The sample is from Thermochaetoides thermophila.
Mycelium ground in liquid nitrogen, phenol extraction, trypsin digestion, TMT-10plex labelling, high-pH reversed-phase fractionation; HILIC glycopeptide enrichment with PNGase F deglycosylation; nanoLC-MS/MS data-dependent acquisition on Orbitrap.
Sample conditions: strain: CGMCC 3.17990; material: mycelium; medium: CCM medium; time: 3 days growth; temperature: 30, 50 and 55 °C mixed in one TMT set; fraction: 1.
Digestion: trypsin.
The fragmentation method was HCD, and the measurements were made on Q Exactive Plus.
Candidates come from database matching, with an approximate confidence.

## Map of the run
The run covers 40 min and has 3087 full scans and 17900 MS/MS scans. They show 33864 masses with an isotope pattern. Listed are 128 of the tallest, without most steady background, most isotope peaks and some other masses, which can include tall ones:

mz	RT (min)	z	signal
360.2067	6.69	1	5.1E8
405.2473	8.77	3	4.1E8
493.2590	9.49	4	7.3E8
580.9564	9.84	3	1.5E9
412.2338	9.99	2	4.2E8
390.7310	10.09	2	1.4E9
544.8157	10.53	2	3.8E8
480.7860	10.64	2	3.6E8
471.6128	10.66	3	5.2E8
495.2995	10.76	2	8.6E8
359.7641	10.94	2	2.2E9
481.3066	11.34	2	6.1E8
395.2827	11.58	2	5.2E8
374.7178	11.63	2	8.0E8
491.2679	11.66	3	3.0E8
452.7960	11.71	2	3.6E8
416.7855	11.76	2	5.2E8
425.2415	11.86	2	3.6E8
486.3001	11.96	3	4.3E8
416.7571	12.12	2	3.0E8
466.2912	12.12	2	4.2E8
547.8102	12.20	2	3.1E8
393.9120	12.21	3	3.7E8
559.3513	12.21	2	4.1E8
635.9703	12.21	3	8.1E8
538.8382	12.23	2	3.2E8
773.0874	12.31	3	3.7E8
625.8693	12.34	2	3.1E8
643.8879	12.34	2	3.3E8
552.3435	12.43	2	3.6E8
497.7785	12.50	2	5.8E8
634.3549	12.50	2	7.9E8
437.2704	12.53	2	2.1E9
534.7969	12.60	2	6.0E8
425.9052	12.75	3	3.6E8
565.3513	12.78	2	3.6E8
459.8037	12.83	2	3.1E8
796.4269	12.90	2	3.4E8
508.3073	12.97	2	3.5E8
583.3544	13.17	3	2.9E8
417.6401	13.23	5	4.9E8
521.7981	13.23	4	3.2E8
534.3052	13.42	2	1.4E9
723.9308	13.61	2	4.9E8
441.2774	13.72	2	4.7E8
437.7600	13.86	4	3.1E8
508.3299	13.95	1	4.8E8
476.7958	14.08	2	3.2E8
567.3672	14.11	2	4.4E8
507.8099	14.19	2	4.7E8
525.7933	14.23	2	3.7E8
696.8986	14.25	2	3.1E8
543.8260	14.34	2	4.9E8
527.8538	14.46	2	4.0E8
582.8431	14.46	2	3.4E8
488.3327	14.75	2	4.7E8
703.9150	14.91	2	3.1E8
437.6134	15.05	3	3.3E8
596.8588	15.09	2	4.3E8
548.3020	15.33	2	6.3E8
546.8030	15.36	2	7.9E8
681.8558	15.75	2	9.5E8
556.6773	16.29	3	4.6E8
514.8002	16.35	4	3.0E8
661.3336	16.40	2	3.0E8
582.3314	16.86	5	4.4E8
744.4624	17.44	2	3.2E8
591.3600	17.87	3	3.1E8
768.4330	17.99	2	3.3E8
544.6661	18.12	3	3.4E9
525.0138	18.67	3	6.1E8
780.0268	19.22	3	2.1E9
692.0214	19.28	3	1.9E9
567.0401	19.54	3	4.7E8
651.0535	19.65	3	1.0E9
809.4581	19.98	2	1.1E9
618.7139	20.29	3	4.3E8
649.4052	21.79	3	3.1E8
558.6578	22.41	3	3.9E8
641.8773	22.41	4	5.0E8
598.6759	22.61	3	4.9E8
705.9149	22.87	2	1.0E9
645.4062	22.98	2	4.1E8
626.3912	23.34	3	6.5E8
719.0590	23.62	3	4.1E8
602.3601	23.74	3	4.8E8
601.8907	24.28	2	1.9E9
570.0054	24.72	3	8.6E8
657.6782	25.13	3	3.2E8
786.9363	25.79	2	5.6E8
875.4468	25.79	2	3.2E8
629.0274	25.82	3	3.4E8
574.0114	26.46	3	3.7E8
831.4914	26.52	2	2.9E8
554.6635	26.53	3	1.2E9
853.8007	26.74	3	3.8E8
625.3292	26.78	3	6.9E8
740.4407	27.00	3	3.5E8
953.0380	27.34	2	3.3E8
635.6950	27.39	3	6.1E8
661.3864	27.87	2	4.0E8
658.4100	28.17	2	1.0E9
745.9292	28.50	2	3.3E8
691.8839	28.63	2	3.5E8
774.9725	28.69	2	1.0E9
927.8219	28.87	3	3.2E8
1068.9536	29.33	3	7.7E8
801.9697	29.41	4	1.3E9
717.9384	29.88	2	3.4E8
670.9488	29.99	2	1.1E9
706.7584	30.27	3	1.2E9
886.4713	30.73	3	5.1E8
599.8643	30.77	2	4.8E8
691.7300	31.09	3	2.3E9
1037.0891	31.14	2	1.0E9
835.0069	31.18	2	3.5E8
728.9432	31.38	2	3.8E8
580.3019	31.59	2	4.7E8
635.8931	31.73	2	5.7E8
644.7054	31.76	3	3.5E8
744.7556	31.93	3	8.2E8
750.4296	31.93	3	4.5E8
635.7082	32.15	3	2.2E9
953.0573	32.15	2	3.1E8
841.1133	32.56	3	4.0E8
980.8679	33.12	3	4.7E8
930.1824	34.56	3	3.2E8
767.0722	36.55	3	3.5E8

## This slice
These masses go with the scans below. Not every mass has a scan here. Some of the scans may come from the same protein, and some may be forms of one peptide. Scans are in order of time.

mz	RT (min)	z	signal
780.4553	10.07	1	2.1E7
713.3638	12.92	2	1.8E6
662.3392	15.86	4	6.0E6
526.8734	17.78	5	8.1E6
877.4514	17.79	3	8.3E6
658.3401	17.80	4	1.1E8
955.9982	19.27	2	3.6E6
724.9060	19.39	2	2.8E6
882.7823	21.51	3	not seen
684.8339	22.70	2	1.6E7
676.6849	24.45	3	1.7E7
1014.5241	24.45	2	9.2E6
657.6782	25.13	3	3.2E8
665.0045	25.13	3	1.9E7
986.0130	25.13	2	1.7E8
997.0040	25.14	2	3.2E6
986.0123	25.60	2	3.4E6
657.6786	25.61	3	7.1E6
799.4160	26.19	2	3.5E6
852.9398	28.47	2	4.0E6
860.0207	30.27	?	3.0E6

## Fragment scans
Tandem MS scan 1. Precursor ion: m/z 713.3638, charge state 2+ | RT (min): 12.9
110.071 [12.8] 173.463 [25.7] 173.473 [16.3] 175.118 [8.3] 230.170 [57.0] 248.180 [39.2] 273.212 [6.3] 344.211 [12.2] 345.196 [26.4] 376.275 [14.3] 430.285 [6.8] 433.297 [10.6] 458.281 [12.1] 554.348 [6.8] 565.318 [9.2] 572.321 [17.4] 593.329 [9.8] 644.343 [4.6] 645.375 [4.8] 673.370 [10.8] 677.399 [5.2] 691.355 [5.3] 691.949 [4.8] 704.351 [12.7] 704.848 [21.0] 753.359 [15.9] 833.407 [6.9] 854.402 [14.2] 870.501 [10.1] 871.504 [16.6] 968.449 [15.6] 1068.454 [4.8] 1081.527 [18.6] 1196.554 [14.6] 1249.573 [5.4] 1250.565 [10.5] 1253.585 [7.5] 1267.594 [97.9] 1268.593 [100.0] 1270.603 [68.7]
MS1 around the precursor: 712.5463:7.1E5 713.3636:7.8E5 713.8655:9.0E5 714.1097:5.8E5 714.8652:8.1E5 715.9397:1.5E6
Top hit: (tmt)-DLNTC(cam)C(cam)GK(tmt)
Probability correct: 99%
Protein: lytic cellulose monooxygenase (C4-dehydrogenating) (CTHT_0022130, G0S408, Chaetomium thermophilum)
Fragment matches: 230.17 is cleaved tag; 345.20 is b1; 376.28 is y1; 430.29 is a2; 433.30 is y2; 458.28 is b2; 572.32 is b3; 593.33 is y3; 645.38 is a4; 673.37 is b4; 704.35 is p-18^2; 704.85 is p-17^2; 753.36 is y4; 833.41 is b5; 854.40 is y5; 968.45 is y6; 1081.53 is y7

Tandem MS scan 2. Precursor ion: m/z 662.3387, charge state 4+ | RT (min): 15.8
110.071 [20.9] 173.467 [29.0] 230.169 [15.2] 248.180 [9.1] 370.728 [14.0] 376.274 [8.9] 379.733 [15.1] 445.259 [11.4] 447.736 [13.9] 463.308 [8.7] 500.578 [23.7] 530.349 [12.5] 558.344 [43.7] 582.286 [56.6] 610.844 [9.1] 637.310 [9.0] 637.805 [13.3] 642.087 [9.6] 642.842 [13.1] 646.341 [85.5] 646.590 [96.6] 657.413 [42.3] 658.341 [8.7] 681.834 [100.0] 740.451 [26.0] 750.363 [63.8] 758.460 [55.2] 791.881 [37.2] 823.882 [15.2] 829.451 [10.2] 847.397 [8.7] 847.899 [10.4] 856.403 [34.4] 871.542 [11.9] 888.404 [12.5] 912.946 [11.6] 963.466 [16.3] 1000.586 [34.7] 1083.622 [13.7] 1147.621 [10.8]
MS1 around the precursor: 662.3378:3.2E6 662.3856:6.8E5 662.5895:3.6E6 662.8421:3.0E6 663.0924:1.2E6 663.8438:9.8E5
Top hit: (tmt)-AGSIVTIEM(ox)HAQPGDRDC(cam)SK(tmt)
Probability correct: 99%
Protein: lytic cellulose monooxygenase (C4-dehydrogenating) (CTHT_0022130, G0S408, Chaetomium thermophilum)
Fragment matches: 110.07 is immonium H; 230.17 is cleaved tag; 376.27 is y1; 445.26 is b3; 447.74 is y5^2; 463.31 is y2; 500.58 is y11^3; 530.35 is a4; 558.34 is b4; 582.29 is y8^2; 637.31 is y9-18^2; 637.81 is y9-17^2; 642.84 is b10^2; 646.34 is p-64^4; 646.59 is p-64^4 M+1; 657.41 is b5; 681.83 is y10^2; 740.45 is b6-18; 750.36 is y11^2; 758.46 is b6; 791.88 is y12-64^2; 823.88 is y12^2; 856.40 is y13-64^2; 871.54 is b7; 888.40 is y13^2; 1000.59 is b8; 1083.62 is b9-64; 1147.62 is b9

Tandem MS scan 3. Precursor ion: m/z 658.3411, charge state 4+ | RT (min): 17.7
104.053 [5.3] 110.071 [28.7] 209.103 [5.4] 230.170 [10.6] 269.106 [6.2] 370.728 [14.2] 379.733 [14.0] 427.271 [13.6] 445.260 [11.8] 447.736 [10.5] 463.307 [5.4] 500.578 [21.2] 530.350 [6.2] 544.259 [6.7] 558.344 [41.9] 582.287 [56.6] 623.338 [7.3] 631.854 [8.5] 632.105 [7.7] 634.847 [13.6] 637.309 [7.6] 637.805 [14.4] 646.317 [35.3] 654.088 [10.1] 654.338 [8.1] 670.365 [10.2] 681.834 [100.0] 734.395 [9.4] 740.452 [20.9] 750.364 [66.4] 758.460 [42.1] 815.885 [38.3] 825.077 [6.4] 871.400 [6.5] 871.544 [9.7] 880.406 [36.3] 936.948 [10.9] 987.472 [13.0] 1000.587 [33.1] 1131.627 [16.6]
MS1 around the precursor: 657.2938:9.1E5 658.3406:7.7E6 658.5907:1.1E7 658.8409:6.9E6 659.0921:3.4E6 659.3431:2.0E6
Against scan 2, the neutral mass is about 15.99 Da lighter. The peaks in common include that scan's b7, b8, y2, y5^2, y8^2, y10^2, y11^2 and y11^3. Shifted by that mass, divided by the ion's charge: scan 2's b9 to 1131.63, b10^2 to 634.85, y12^2 to 815.89, y13^2 to 880.41.
Top hit: (tmt)-AGSIVTIEMHAQPGDRDC(cam)SK(tmt)
Probability correct: 99%
Protein: lytic cellulose monooxygenase (C4-dehydrogenating) (CTHT_0022130, G0S408, Chaetomium thermophilum)
Fragment matches: 104.05 is immonium M; 110.07 is immonium H; 209.10 is internal HA; 230.17 is cleaved tag; 269.11 is internal MH; 445.26 is b3; 447.74 is y5^2; 463.31 is y2; 500.58 is y11^3; 530.35 is a4; 544.26 is y12^3; 558.34 is b4; 582.29 is y8^2; 623.34 is y3; 634.85 is b10^2; 637.31 is y9-18^2; 637.81 is y9-17^2; 646.32 is y9^2; 654.09 is p-17^4; 654.34 is p-17^4 M+1; 670.37 is b11^2; 681.83 is y10^2; 734.40 is b12^2; 740.45 is b6-18; 750.36 is y11^2; 758.46 is b6; 815.89 is y12^2; 871.40 is y13-18^2; 871.54 is b7; 880.41 is y13^2; 936.95 is y14^2; 987.47 is y15^2; 1000.59 is b8; 1131.63 is b9

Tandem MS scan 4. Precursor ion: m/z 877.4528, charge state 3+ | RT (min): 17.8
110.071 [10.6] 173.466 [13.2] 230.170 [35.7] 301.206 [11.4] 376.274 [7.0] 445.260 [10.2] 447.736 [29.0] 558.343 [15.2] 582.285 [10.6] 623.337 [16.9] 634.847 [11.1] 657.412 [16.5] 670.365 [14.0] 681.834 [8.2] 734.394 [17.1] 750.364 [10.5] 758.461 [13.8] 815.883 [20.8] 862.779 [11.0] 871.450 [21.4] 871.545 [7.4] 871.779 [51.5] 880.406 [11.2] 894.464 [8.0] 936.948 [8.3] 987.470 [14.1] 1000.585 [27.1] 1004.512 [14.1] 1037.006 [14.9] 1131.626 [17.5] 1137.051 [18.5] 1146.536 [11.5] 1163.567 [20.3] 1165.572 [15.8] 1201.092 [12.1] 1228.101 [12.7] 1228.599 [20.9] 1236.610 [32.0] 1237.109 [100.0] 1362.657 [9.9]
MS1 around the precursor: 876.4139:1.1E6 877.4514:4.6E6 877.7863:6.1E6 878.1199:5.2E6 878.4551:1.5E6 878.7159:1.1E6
The same neutral mass as scan 3, at another charge and at about the same time. Recurring here: scan 3's y5^2, y8^2, y10^2, y11^2, y12^2, y13^2, y14^2 and y15^2.
Top hit: (tmt)-AGSIVTIEMHAQPGDRDC(cam)SK(tmt)
Probability correct: 99%
Protein: lytic cellulose monooxygenase (C4-dehydrogenating) (CTHT_0022130, G0S408, Chaetomium thermophilum)
Fragment matches: 110.07 is immonium H; 230.17 is cleaved tag; 301.21 is b1; 376.27 is y1; 445.26 is b3; 447.74 is y5^2; 558.34 is b4; 582.29 is y8^2; 623.34 is y3; 634.85 is b10^2; 657.41 is b5; 670.37 is b11^2; 681.83 is y10^2; 734.39 is b12^2; 750.36 is y11^2; 758.46 is b6; 815.88 is y12^2; 871.45 is p-18^3; 871.55 is b7; 871.78 is p-17^3; 880.41 is y13^2; 894.46 is y5; 936.95 is y14^2; 987.47 is y15^2; 1000.59 is b8; 1004.51 is b17^2; 1037.01 is y16^2; 1131.63 is b9; 1146.54 is y8-17; 1163.57 is y8; 1165.57 is y19^2; 1362.66 is y10

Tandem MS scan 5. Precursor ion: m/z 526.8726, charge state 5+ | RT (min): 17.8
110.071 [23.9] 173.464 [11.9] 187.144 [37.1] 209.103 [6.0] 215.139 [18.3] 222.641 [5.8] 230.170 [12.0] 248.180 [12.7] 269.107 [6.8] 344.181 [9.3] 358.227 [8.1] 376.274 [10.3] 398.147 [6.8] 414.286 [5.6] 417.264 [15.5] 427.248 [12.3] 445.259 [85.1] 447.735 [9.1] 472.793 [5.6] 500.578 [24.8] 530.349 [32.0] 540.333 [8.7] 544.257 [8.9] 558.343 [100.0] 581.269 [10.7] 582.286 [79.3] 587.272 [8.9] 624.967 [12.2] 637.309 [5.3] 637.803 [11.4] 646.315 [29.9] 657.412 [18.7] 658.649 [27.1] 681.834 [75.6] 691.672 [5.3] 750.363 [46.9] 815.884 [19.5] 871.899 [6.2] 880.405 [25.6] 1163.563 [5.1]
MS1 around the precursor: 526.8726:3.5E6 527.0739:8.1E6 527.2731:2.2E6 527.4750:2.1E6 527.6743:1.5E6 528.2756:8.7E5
Same neutral mass as scan 3, at another charge and at about the same time. Recurring here: that scan's y8^2, y9^2, y10^2, y11^2, y11^3, y12^2, y12^3 and y13^2.
Top hit: (tmt)-AGSIVTIEMHAQPGDRDC(cam)SK(tmt)
Probability correct: 99%
Protein: lytic cellulose monooxygenase (C4-dehydrogenating) (CTHT_0022130, G0S408, Chaetomium thermophilum)
Fragment matches: 110.07 is immonium H; 187.14 is internal TI-28; 209.10 is internal HA; 215.14 is internal TI; 230.17 is cleaved tag; 269.11 is internal MH; 344.18 is internal TIE; 358.23 is b2; 376.27 is y1; 398.15 is internal EMH; 417.26 is a3; 427.25 is b3-18; 445.26 is b3; 447.74 is y5^2; 500.58 is y11^3; 530.35 is a4; 540.33 is b4-18; 544.26 is y12^3; 558.34 is b4; 582.29 is y8^2; 587.27 is y13^3; 624.97 is y14^3; 637.31 is y9-18^2; 637.80 is y9-17^2; 646.32 is y9^2; 657.41 is b5; 658.65 is y15^3; 681.83 is y10^2; 691.67 is y16^3; 750.36 is y11^2; 815.88 is y12^2; 871.90 is y13-17^2; 880.41 is y13^2; 1163.56 is y8

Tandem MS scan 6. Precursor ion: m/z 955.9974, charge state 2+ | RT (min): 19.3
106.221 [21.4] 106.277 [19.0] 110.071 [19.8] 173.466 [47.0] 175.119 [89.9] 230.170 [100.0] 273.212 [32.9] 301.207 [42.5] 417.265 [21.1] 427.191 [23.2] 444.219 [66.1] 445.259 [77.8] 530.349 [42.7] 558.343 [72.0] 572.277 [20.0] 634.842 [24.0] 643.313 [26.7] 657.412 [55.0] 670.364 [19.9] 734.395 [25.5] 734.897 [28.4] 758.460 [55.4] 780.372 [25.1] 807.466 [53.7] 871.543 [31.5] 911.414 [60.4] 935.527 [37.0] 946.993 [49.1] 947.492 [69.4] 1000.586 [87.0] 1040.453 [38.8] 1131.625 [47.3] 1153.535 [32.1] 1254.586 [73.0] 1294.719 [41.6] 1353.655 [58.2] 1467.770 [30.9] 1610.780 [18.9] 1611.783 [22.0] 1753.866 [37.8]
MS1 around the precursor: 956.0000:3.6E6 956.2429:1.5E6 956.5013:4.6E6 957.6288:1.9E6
Relative to scan 5, the neutral mass is about 719.35 Da lighter. The peaks in common include scan 5's b3, b4 and b5. Moved by the same mass: that scan's y8 to 444.22 (y4 here).
Top hit: (tmt)-AGSIVTIEMHAQPGDR
Probability correct: 99%
Protein: lytic cellulose monooxygenase (C4-dehydrogenating) (CTHT_0022130, G0S408, Chaetomium thermophilum)
Fragment matches: 110.07 is immonium H; 175.12 is y1; 230.17 is cleaved tag; 273.21 is a1; 301.21 is b1; 417.27 is a3; 427.19 is y4-17; 444.22 is y4; 445.26 is b3; 530.35 is a4; 558.34 is b4; 572.28 is y5; 634.84 is b10^2; 643.31 is y6; 657.41 is b5; 670.36 is b11^2; 734.40 is b12^2; 734.90 is b12^2 M+1; 758.46 is b6; 780.37 is y7; 871.54 is b7; 911.41 is y8; 946.99 is p-18^2; 947.49 is p-17^2; 1000.59 is b8; 1040.45 is y9; 1131.63 is b9; 1153.54 is y10; 1254.59 is y11; 1353.66 is y12; 1467.77 is b12; 1610.78 is y15; 1611.78 is y15 M+1

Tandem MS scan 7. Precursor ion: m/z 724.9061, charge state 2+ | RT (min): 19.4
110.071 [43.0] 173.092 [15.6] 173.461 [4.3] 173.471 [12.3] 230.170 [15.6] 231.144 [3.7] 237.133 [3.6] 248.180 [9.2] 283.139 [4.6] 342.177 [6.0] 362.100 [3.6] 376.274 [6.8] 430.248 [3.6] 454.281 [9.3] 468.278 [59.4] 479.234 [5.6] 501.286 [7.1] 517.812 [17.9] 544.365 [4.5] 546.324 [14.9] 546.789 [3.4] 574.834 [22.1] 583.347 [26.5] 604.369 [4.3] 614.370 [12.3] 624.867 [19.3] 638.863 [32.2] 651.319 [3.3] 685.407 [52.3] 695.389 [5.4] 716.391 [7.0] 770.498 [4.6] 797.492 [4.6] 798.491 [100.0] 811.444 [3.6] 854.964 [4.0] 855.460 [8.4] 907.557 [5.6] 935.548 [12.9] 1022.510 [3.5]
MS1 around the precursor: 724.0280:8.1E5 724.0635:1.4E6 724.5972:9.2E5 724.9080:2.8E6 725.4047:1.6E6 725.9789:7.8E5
Top hit: (tmt)-AEAIALHVGGQPG
Probability correct: 99%
Protein: lytic cellulose monooxygenase (C4-dehydrogenating) (CTHT_0022130, G0S408, Chaetomium thermophilum)
Fragment matches: 110.07 is immonium H; 173.09 is y2; 230.17 is cleaved tag; 237.13 is internal HV; 283.14 is y3-18; 342.18 is internal VGGQ; 430.25 is b2; 468.28 is b7^2; 501.29 is b3; 517.81 is b8^2; 546.32 is b9^2; 574.83 is b10^2; 614.37 is b4; 638.86 is b11^2; 651.32 is y7; 685.41 is b5; 716.39 is p-17^2; 770.50 is a6; 798.49 is b6; 907.56 is a7; 935.55 is b7

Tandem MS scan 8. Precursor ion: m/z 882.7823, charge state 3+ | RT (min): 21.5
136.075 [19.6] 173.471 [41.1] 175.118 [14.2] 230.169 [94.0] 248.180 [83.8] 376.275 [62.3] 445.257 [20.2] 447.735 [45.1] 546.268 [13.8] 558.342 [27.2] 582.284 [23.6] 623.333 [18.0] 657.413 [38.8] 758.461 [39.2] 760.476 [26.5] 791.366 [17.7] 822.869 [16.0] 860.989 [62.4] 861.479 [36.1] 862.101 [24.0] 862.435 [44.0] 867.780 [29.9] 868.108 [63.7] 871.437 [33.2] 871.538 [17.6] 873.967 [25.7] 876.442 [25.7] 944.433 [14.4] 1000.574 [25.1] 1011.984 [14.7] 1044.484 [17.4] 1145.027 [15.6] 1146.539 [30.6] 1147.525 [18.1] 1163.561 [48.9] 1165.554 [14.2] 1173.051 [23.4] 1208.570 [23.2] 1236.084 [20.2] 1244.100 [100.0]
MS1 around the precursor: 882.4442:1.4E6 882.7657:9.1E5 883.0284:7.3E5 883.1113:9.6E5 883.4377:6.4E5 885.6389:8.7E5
The same neutral mass as scan 2, in a different charge state, but 6 min later. Recurring here: that scan's b4, b5, b6, b7, b8, y1, y5^2 and y8^2.
Top hit: (tmt)-AGSIVTIEM(ox)HAQPGDRDC(cam)SK(tmt)
Probability correct: 99%
Protein: lytic cellulose monooxygenase (C4-dehydrogenating) (CTHT_0022130, G0S408, Chaetomium thermophilum)
Fragment matches: 230.17 is cleaved tag; 376.28 is y1; 445.26 is b3; 447.74 is y5^2; 558.34 is b4; 582.28 is y8^2; 623.33 is y3; 657.41 is b5; 758.46 is b6; 871.54 is b7; 876.44 is y5-18; 1000.57 is b8; 1146.54 is y8-17; 1163.56 is y8

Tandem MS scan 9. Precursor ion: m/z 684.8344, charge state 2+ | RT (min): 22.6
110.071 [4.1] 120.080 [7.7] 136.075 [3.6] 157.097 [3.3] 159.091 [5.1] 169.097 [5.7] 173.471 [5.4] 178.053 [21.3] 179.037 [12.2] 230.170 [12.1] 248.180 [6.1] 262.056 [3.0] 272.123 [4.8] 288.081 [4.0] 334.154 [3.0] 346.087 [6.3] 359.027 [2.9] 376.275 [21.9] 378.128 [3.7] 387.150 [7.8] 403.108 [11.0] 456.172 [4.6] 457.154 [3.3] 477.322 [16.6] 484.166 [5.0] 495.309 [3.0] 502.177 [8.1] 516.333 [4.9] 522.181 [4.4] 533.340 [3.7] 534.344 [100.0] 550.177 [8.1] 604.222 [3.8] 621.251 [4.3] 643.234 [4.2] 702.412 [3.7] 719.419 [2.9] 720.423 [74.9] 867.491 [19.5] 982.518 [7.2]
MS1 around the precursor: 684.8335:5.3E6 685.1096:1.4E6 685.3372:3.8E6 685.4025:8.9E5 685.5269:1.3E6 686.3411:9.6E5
Top hit: VGDDDFWGTK(tmt)
Probability correct: 99%
Protein: lytic cellulose monooxygenase (C4-dehydrogenating) (CTHT_0022130, G0S408, Chaetomium thermophilum)
Fragment matches: 120.08 is immonium F; 157.10 is b2; 159.09 is immonium W; 230.17 is cleaved tag; 272.12 is b3; 288.08 is internal GDD; 334.15 is internal FW; 346.09 is internal DDD; 376.28 is y1; 378.13 is internal DDF; 387.15 is b4; 403.11 is internal GDDD; 477.32 is y2; 484.17 is b5-18; 502.18 is b5; 516.33 is y3-18; 534.34 is y3; 702.41 is y4-18; 720.42 is y4; 867.49 is y5; 982.52 is y6

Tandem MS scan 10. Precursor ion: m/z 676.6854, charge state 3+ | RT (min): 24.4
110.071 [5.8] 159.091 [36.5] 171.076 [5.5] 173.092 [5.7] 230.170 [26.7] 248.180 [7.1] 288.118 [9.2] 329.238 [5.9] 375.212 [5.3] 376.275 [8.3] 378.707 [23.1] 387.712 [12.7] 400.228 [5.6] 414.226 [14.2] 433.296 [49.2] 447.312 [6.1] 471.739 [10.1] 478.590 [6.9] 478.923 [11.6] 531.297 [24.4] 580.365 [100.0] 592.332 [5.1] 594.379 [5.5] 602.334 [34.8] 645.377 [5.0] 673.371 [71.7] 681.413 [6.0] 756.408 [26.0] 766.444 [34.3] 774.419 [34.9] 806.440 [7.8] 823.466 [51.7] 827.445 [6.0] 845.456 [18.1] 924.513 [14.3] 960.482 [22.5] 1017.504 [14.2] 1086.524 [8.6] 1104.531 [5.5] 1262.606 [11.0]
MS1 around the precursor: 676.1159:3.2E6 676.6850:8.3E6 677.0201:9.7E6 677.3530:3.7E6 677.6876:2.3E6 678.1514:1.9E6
Top hit: unassigned

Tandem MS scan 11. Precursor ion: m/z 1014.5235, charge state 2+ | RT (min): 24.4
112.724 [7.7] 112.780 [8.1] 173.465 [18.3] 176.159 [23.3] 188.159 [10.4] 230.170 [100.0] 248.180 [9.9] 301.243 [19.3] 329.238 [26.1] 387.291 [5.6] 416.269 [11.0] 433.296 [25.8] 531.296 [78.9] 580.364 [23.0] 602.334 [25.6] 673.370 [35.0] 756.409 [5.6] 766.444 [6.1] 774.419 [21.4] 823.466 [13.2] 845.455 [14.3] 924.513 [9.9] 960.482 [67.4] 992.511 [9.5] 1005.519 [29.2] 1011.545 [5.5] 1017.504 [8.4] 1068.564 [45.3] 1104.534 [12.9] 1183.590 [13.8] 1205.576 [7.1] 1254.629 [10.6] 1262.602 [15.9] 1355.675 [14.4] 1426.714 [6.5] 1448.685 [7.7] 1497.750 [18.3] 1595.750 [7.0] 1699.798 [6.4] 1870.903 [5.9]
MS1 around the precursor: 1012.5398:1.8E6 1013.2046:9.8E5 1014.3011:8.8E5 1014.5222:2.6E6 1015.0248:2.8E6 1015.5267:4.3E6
Top hit: no reliable match

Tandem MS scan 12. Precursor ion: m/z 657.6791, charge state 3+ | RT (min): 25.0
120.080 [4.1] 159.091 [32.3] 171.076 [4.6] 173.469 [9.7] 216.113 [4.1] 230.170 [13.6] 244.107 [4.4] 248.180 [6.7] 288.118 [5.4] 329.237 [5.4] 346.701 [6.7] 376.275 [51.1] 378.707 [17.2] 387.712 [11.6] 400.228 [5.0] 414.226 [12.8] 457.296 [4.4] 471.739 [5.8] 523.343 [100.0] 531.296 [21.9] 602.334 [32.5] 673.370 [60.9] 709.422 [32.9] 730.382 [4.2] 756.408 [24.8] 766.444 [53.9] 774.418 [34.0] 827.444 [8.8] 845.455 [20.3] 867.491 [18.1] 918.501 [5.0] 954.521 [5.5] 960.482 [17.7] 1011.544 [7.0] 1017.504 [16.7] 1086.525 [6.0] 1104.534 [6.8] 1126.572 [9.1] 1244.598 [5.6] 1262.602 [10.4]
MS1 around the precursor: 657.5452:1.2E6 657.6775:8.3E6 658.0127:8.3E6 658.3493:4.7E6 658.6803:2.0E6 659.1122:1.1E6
Top hit: (tmt)-VSDAATADGSTGWFK(tmt)
Probability correct: 99%
Protein: lytic cellulose monooxygenase (C4-dehydrogenating) (CTHT_0022130, G0S408, Chaetomium thermophilum)
Fragment matches: 120.08 is immonium F; 159.09 is immonium W; 216.11 is internal GW-28; 230.17 is cleaved tag; 244.11 is internal GW; 288.12 is internal TAD; 329.24 is b1; 346.70 is y3-17^2; 376.28 is y1; 523.34 is y2; 531.30 is b3; 602.33 is b4; 673.37 is b5; 709.42 is y3; 756.41 is b6-18; 766.44 is y4; 774.42 is b6; 827.44 is b7-18; 845.46 is b7; 867.49 is y5; 954.52 is y6; 960.48 is b8; 1011.54 is y7; 1017.50 is b9; 1086.53 is b10-18; 1104.53 is b10; 1126.57 is y8; 1244.60 is b12-18; 1262.60 is b12

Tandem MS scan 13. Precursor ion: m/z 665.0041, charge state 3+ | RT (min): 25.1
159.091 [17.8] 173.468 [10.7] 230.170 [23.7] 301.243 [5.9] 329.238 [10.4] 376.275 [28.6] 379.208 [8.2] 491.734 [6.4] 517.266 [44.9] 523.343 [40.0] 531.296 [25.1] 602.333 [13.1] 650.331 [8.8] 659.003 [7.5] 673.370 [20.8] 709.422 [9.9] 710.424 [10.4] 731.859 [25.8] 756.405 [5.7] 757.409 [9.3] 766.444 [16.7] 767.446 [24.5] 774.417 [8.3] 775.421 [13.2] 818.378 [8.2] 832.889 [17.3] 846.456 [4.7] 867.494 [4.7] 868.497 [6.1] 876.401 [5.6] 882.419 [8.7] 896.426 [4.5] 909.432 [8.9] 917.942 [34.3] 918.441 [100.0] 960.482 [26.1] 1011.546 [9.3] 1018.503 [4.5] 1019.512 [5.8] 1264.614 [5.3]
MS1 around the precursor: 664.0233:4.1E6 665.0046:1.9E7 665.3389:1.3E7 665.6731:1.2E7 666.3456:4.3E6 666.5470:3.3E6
Relative to scan 12, this peptide measures about 21.98 Da heavier. Recurring here: scan 12's b5, b6, y1, y2, y3, y4, y5 and y7.
Top hit: (tmt)-VSDAATADGSTGWFK(tmt) and a sodium ion in place of a proton (+21.982 Da), position not fixed by the fragments
Probability correct: 90%
Protein: lytic cellulose monooxygenase (C4-dehydrogenating) (CTHT_0022130, G0S408, Chaetomium thermophilum)
Fragment matches: 159.09 is immonium W; 230.17 is cleaved tag; 301.24 is a1; 329.24 is b1; 376.28 is y1; 523.34 is y2; 531.30 is b3; 602.33 is b4; 659.00 is p-18^3; 673.37 is b5; 709.42 is y3; 731.86 is y12^2; 756.41 is b6-18; 766.44 is y4; 774.42 is b6; 832.89 is y14^2; 867.49 is y5; 1011.55 is y7

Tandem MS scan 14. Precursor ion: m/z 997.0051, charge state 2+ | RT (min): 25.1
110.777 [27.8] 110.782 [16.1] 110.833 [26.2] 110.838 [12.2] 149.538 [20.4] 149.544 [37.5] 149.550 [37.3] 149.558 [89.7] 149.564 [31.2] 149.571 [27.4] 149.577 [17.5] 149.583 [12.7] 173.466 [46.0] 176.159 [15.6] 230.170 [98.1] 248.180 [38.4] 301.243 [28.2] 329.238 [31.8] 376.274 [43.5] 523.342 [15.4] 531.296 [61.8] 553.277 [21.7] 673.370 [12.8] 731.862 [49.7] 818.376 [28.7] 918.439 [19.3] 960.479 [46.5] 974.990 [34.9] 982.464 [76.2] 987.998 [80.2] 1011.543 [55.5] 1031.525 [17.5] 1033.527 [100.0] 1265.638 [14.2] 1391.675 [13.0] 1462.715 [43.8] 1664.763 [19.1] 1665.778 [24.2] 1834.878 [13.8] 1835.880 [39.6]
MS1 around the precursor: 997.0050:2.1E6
The same neutral mass as scan 13, in a different charge state and at about the same time. Recurring here: that scan's b1, b3, b5, y1, y2, y7 and y12^2.
Top hit: (tmt)-VSDAATADGSTGWFK(tmt) with a sodium ion in place of a proton (+21.982 Da) (unlocalised)
Probability correct: 90%
Protein: lytic cellulose monooxygenase (C4-dehydrogenating) (CTHT_0022130, G0S408, Chaetomium thermophilum)
Fragment matches: 230.17 is cleaved tag; 301.24 is a1; 329.24 is b1; 376.27 is y1; 523.34 is y2; 531.30 is b3; 673.37 is b5; 731.86 is y12^2; 982.46 is b8; 988.00 is p-18^2; 1011.54 is y7; 1391.68 is y11; 1462.72 is y12; 1664.76 is y14; 1665.78 is y14 M+1

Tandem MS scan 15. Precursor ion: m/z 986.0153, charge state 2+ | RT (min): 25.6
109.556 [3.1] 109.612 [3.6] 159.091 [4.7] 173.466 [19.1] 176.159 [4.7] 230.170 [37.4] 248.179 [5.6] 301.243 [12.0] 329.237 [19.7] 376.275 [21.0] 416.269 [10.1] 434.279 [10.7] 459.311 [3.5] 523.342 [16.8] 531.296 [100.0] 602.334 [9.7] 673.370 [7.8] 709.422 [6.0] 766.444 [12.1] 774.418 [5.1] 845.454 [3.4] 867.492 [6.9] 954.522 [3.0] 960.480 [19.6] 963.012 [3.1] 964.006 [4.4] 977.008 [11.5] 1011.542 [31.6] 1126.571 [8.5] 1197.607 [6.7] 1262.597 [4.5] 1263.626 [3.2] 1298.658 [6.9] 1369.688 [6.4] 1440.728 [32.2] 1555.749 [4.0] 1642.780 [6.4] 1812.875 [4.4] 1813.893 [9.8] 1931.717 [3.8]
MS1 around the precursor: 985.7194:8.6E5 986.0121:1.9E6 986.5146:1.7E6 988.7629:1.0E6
The same neutral mass as scan 12, in a different charge state. The peaks in common include scan 12's y1, y2, y3, y4, y5, y6, y7 and y8.
Top hit: (tmt)-VSDAATADGSTGWFK(tmt)
Probability correct: 99%
Protein: lytic cellulose monooxygenase (C4-dehydrogenating) (CTHT_0022130, G0S408, Chaetomium thermophilum)
Fragment matches: 159.09 is immonium W; 230.17 is cleaved tag; 301.24 is a1; 329.24 is b1; 376.28 is y1; 416.27 is b2; 523.34 is y2; 531.30 is b3; 602.33 is b4; 673.37 is b5; 709.42 is y3; 766.44 is y4; 774.42 is b6; 845.45 is b7; 867.49 is y5; 954.52 is y6; 960.48 is b8; 977.01 is p-18^2; 1011.54 is y7; 1126.57 is y8; 1197.61 is y9; 1262.60 is b12; 1298.66 is y10; 1369.69 is y11; 1440.73 is y12; 1555.75 is y13; 1642.78 is y14

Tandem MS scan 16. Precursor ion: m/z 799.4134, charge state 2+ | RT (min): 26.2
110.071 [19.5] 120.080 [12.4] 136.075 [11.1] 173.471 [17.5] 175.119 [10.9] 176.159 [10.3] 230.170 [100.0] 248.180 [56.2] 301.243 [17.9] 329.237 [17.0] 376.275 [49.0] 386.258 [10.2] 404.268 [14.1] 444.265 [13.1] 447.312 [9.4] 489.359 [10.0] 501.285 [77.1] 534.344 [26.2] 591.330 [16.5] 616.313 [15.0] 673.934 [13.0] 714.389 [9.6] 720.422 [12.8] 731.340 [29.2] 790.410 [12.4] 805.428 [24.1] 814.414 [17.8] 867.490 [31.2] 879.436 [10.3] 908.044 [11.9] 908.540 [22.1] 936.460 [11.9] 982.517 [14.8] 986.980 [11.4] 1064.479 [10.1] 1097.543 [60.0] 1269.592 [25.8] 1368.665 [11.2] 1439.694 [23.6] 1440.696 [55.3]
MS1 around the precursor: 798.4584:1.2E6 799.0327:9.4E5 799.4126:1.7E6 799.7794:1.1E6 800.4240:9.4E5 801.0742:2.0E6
Relative to scan 9, this peptide measures about 229.16 Da heavier. The peaks in common include scan 9's y1, y3, y4, y5 and y6. Shifted by that mass: that scan's b2 to 386.26, b3 to 501.29, b4 to 616.31, b5 to 731.34.
Top hit: (tmt)-VGDDDFWGTK(tmt)
Probability correct: 99%
Protein: lytic cellulose monooxygenase (C4-dehydrogenating) (CTHT_0022130, G0S408, Chaetomium thermophilum)
Fragment matches: 120.08 is immonium F; 230.17 is cleaved tag; 301.24 is a1; 329.24 is b1; 376.28 is y1; 386.26 is b2; 501.29 is b3; 534.34 is y3; 616.31 is b4; 720.42 is y4; 731.34 is b5; 790.41 is p-18^2; 867.49 is y5; 982.52 is y6; 1064.48 is b7; 1097.54 is y7; 1269.59 is y9

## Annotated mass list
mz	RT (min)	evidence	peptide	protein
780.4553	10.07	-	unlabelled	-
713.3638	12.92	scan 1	(tmt)-DLNTC(cam)C(cam)GK(tmt)	lytic cellulose monooxygenase (C4-dehydrogenating) (G0S408)
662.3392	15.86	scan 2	(tmt)-AGSIVTIEM(ox)HAQPGDRDC(cam)SK(tmt)	lytic cellulose monooxygenase (C4-dehydrogenating) (G0S408)
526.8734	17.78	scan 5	(tmt)-AGSIVTIEMHAQPGDRDC(cam)SK(tmt)	lytic cellulose monooxygenase (C4-dehydrogenating) (G0S408)
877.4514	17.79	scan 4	(tmt)-AGSIVTIEMHAQPGDRDC(cam)SK(tmt)	lytic cellulose monooxygenase (C4-dehydrogenating) (G0S408)
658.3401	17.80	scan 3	(tmt)-AGSIVTIEMHAQPGDRDC(cam)SK(tmt)	lytic cellulose monooxygenase (C4-dehydrogenating) (G0S408)
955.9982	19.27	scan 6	(tmt)-AGSIVTIEMHAQPGDR	lytic cellulose monooxygenase (C4-dehydrogenating) (G0S408)
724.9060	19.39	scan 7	(tmt)-AEAIALHVGGQPG	lytic cellulose monooxygenase (C4-dehydrogenating) (G0S408)
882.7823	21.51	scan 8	(tmt)-AGSIVTIEM(ox)HAQPGDRDC(cam)SK(tmt)	lytic cellulose monooxygenase (C4-dehydrogenating) (G0S408)
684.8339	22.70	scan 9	VGDDDFWGTK(tmt)	lytic cellulose monooxygenase (C4-dehydrogenating) (G0S408)
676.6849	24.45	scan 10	unlabelled	-
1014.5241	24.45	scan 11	unlabelled	-
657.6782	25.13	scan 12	(tmt)-VSDAATADGSTGWFK(tmt)	lytic cellulose monooxygenase (C4-dehydrogenating) (G0S408)
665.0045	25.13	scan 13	(tmt)-VSDAATADGSTGWFK(tmt) with a sodium ion in place of a proton (+21.982 Da); the site is not settled	lytic cellulose monooxygenase (C4-dehydrogenating) (G0S408)
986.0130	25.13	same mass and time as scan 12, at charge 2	(tmt)-VSDAATADGSTGWFK(tmt)	lytic cellulose monooxygenase (C4-dehydrogenating) (G0S408)
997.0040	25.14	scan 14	(tmt)-VSDAATADGSTGWFK(tmt) with a sodium ion in place of a proton (+21.982 Da); the site is not settled	lytic cellulose monooxygenase (C4-dehydrogenating) (G0S408)
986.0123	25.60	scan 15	(tmt)-VSDAATADGSTGWFK(tmt)	lytic cellulose monooxygenase (C4-dehydrogenating) (G0S408)
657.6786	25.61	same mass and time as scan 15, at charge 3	(tmt)-VSDAATADGSTGWFK(tmt)	lytic cellulose monooxygenase (C4-dehydrogenating) (G0S408)
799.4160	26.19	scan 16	(tmt)-VGDDDFWGTK(tmt)	lytic cellulose monooxygenase (C4-dehydrogenating) (G0S408)
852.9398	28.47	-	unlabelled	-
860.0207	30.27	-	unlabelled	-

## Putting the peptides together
- Scans 1, 2, 3, 4, 5, 6, 7, 8, 9, 12, 13, 14, 15 and 16: 6 peptides of lytic cellulose monooxygenase (C4-dehydrogenating) (CTHT_0022130, G0S408, Chaetomium thermophilum). These scans cover residues 72-91, 109-123, 137-154 and 172-184 of its 322 residues.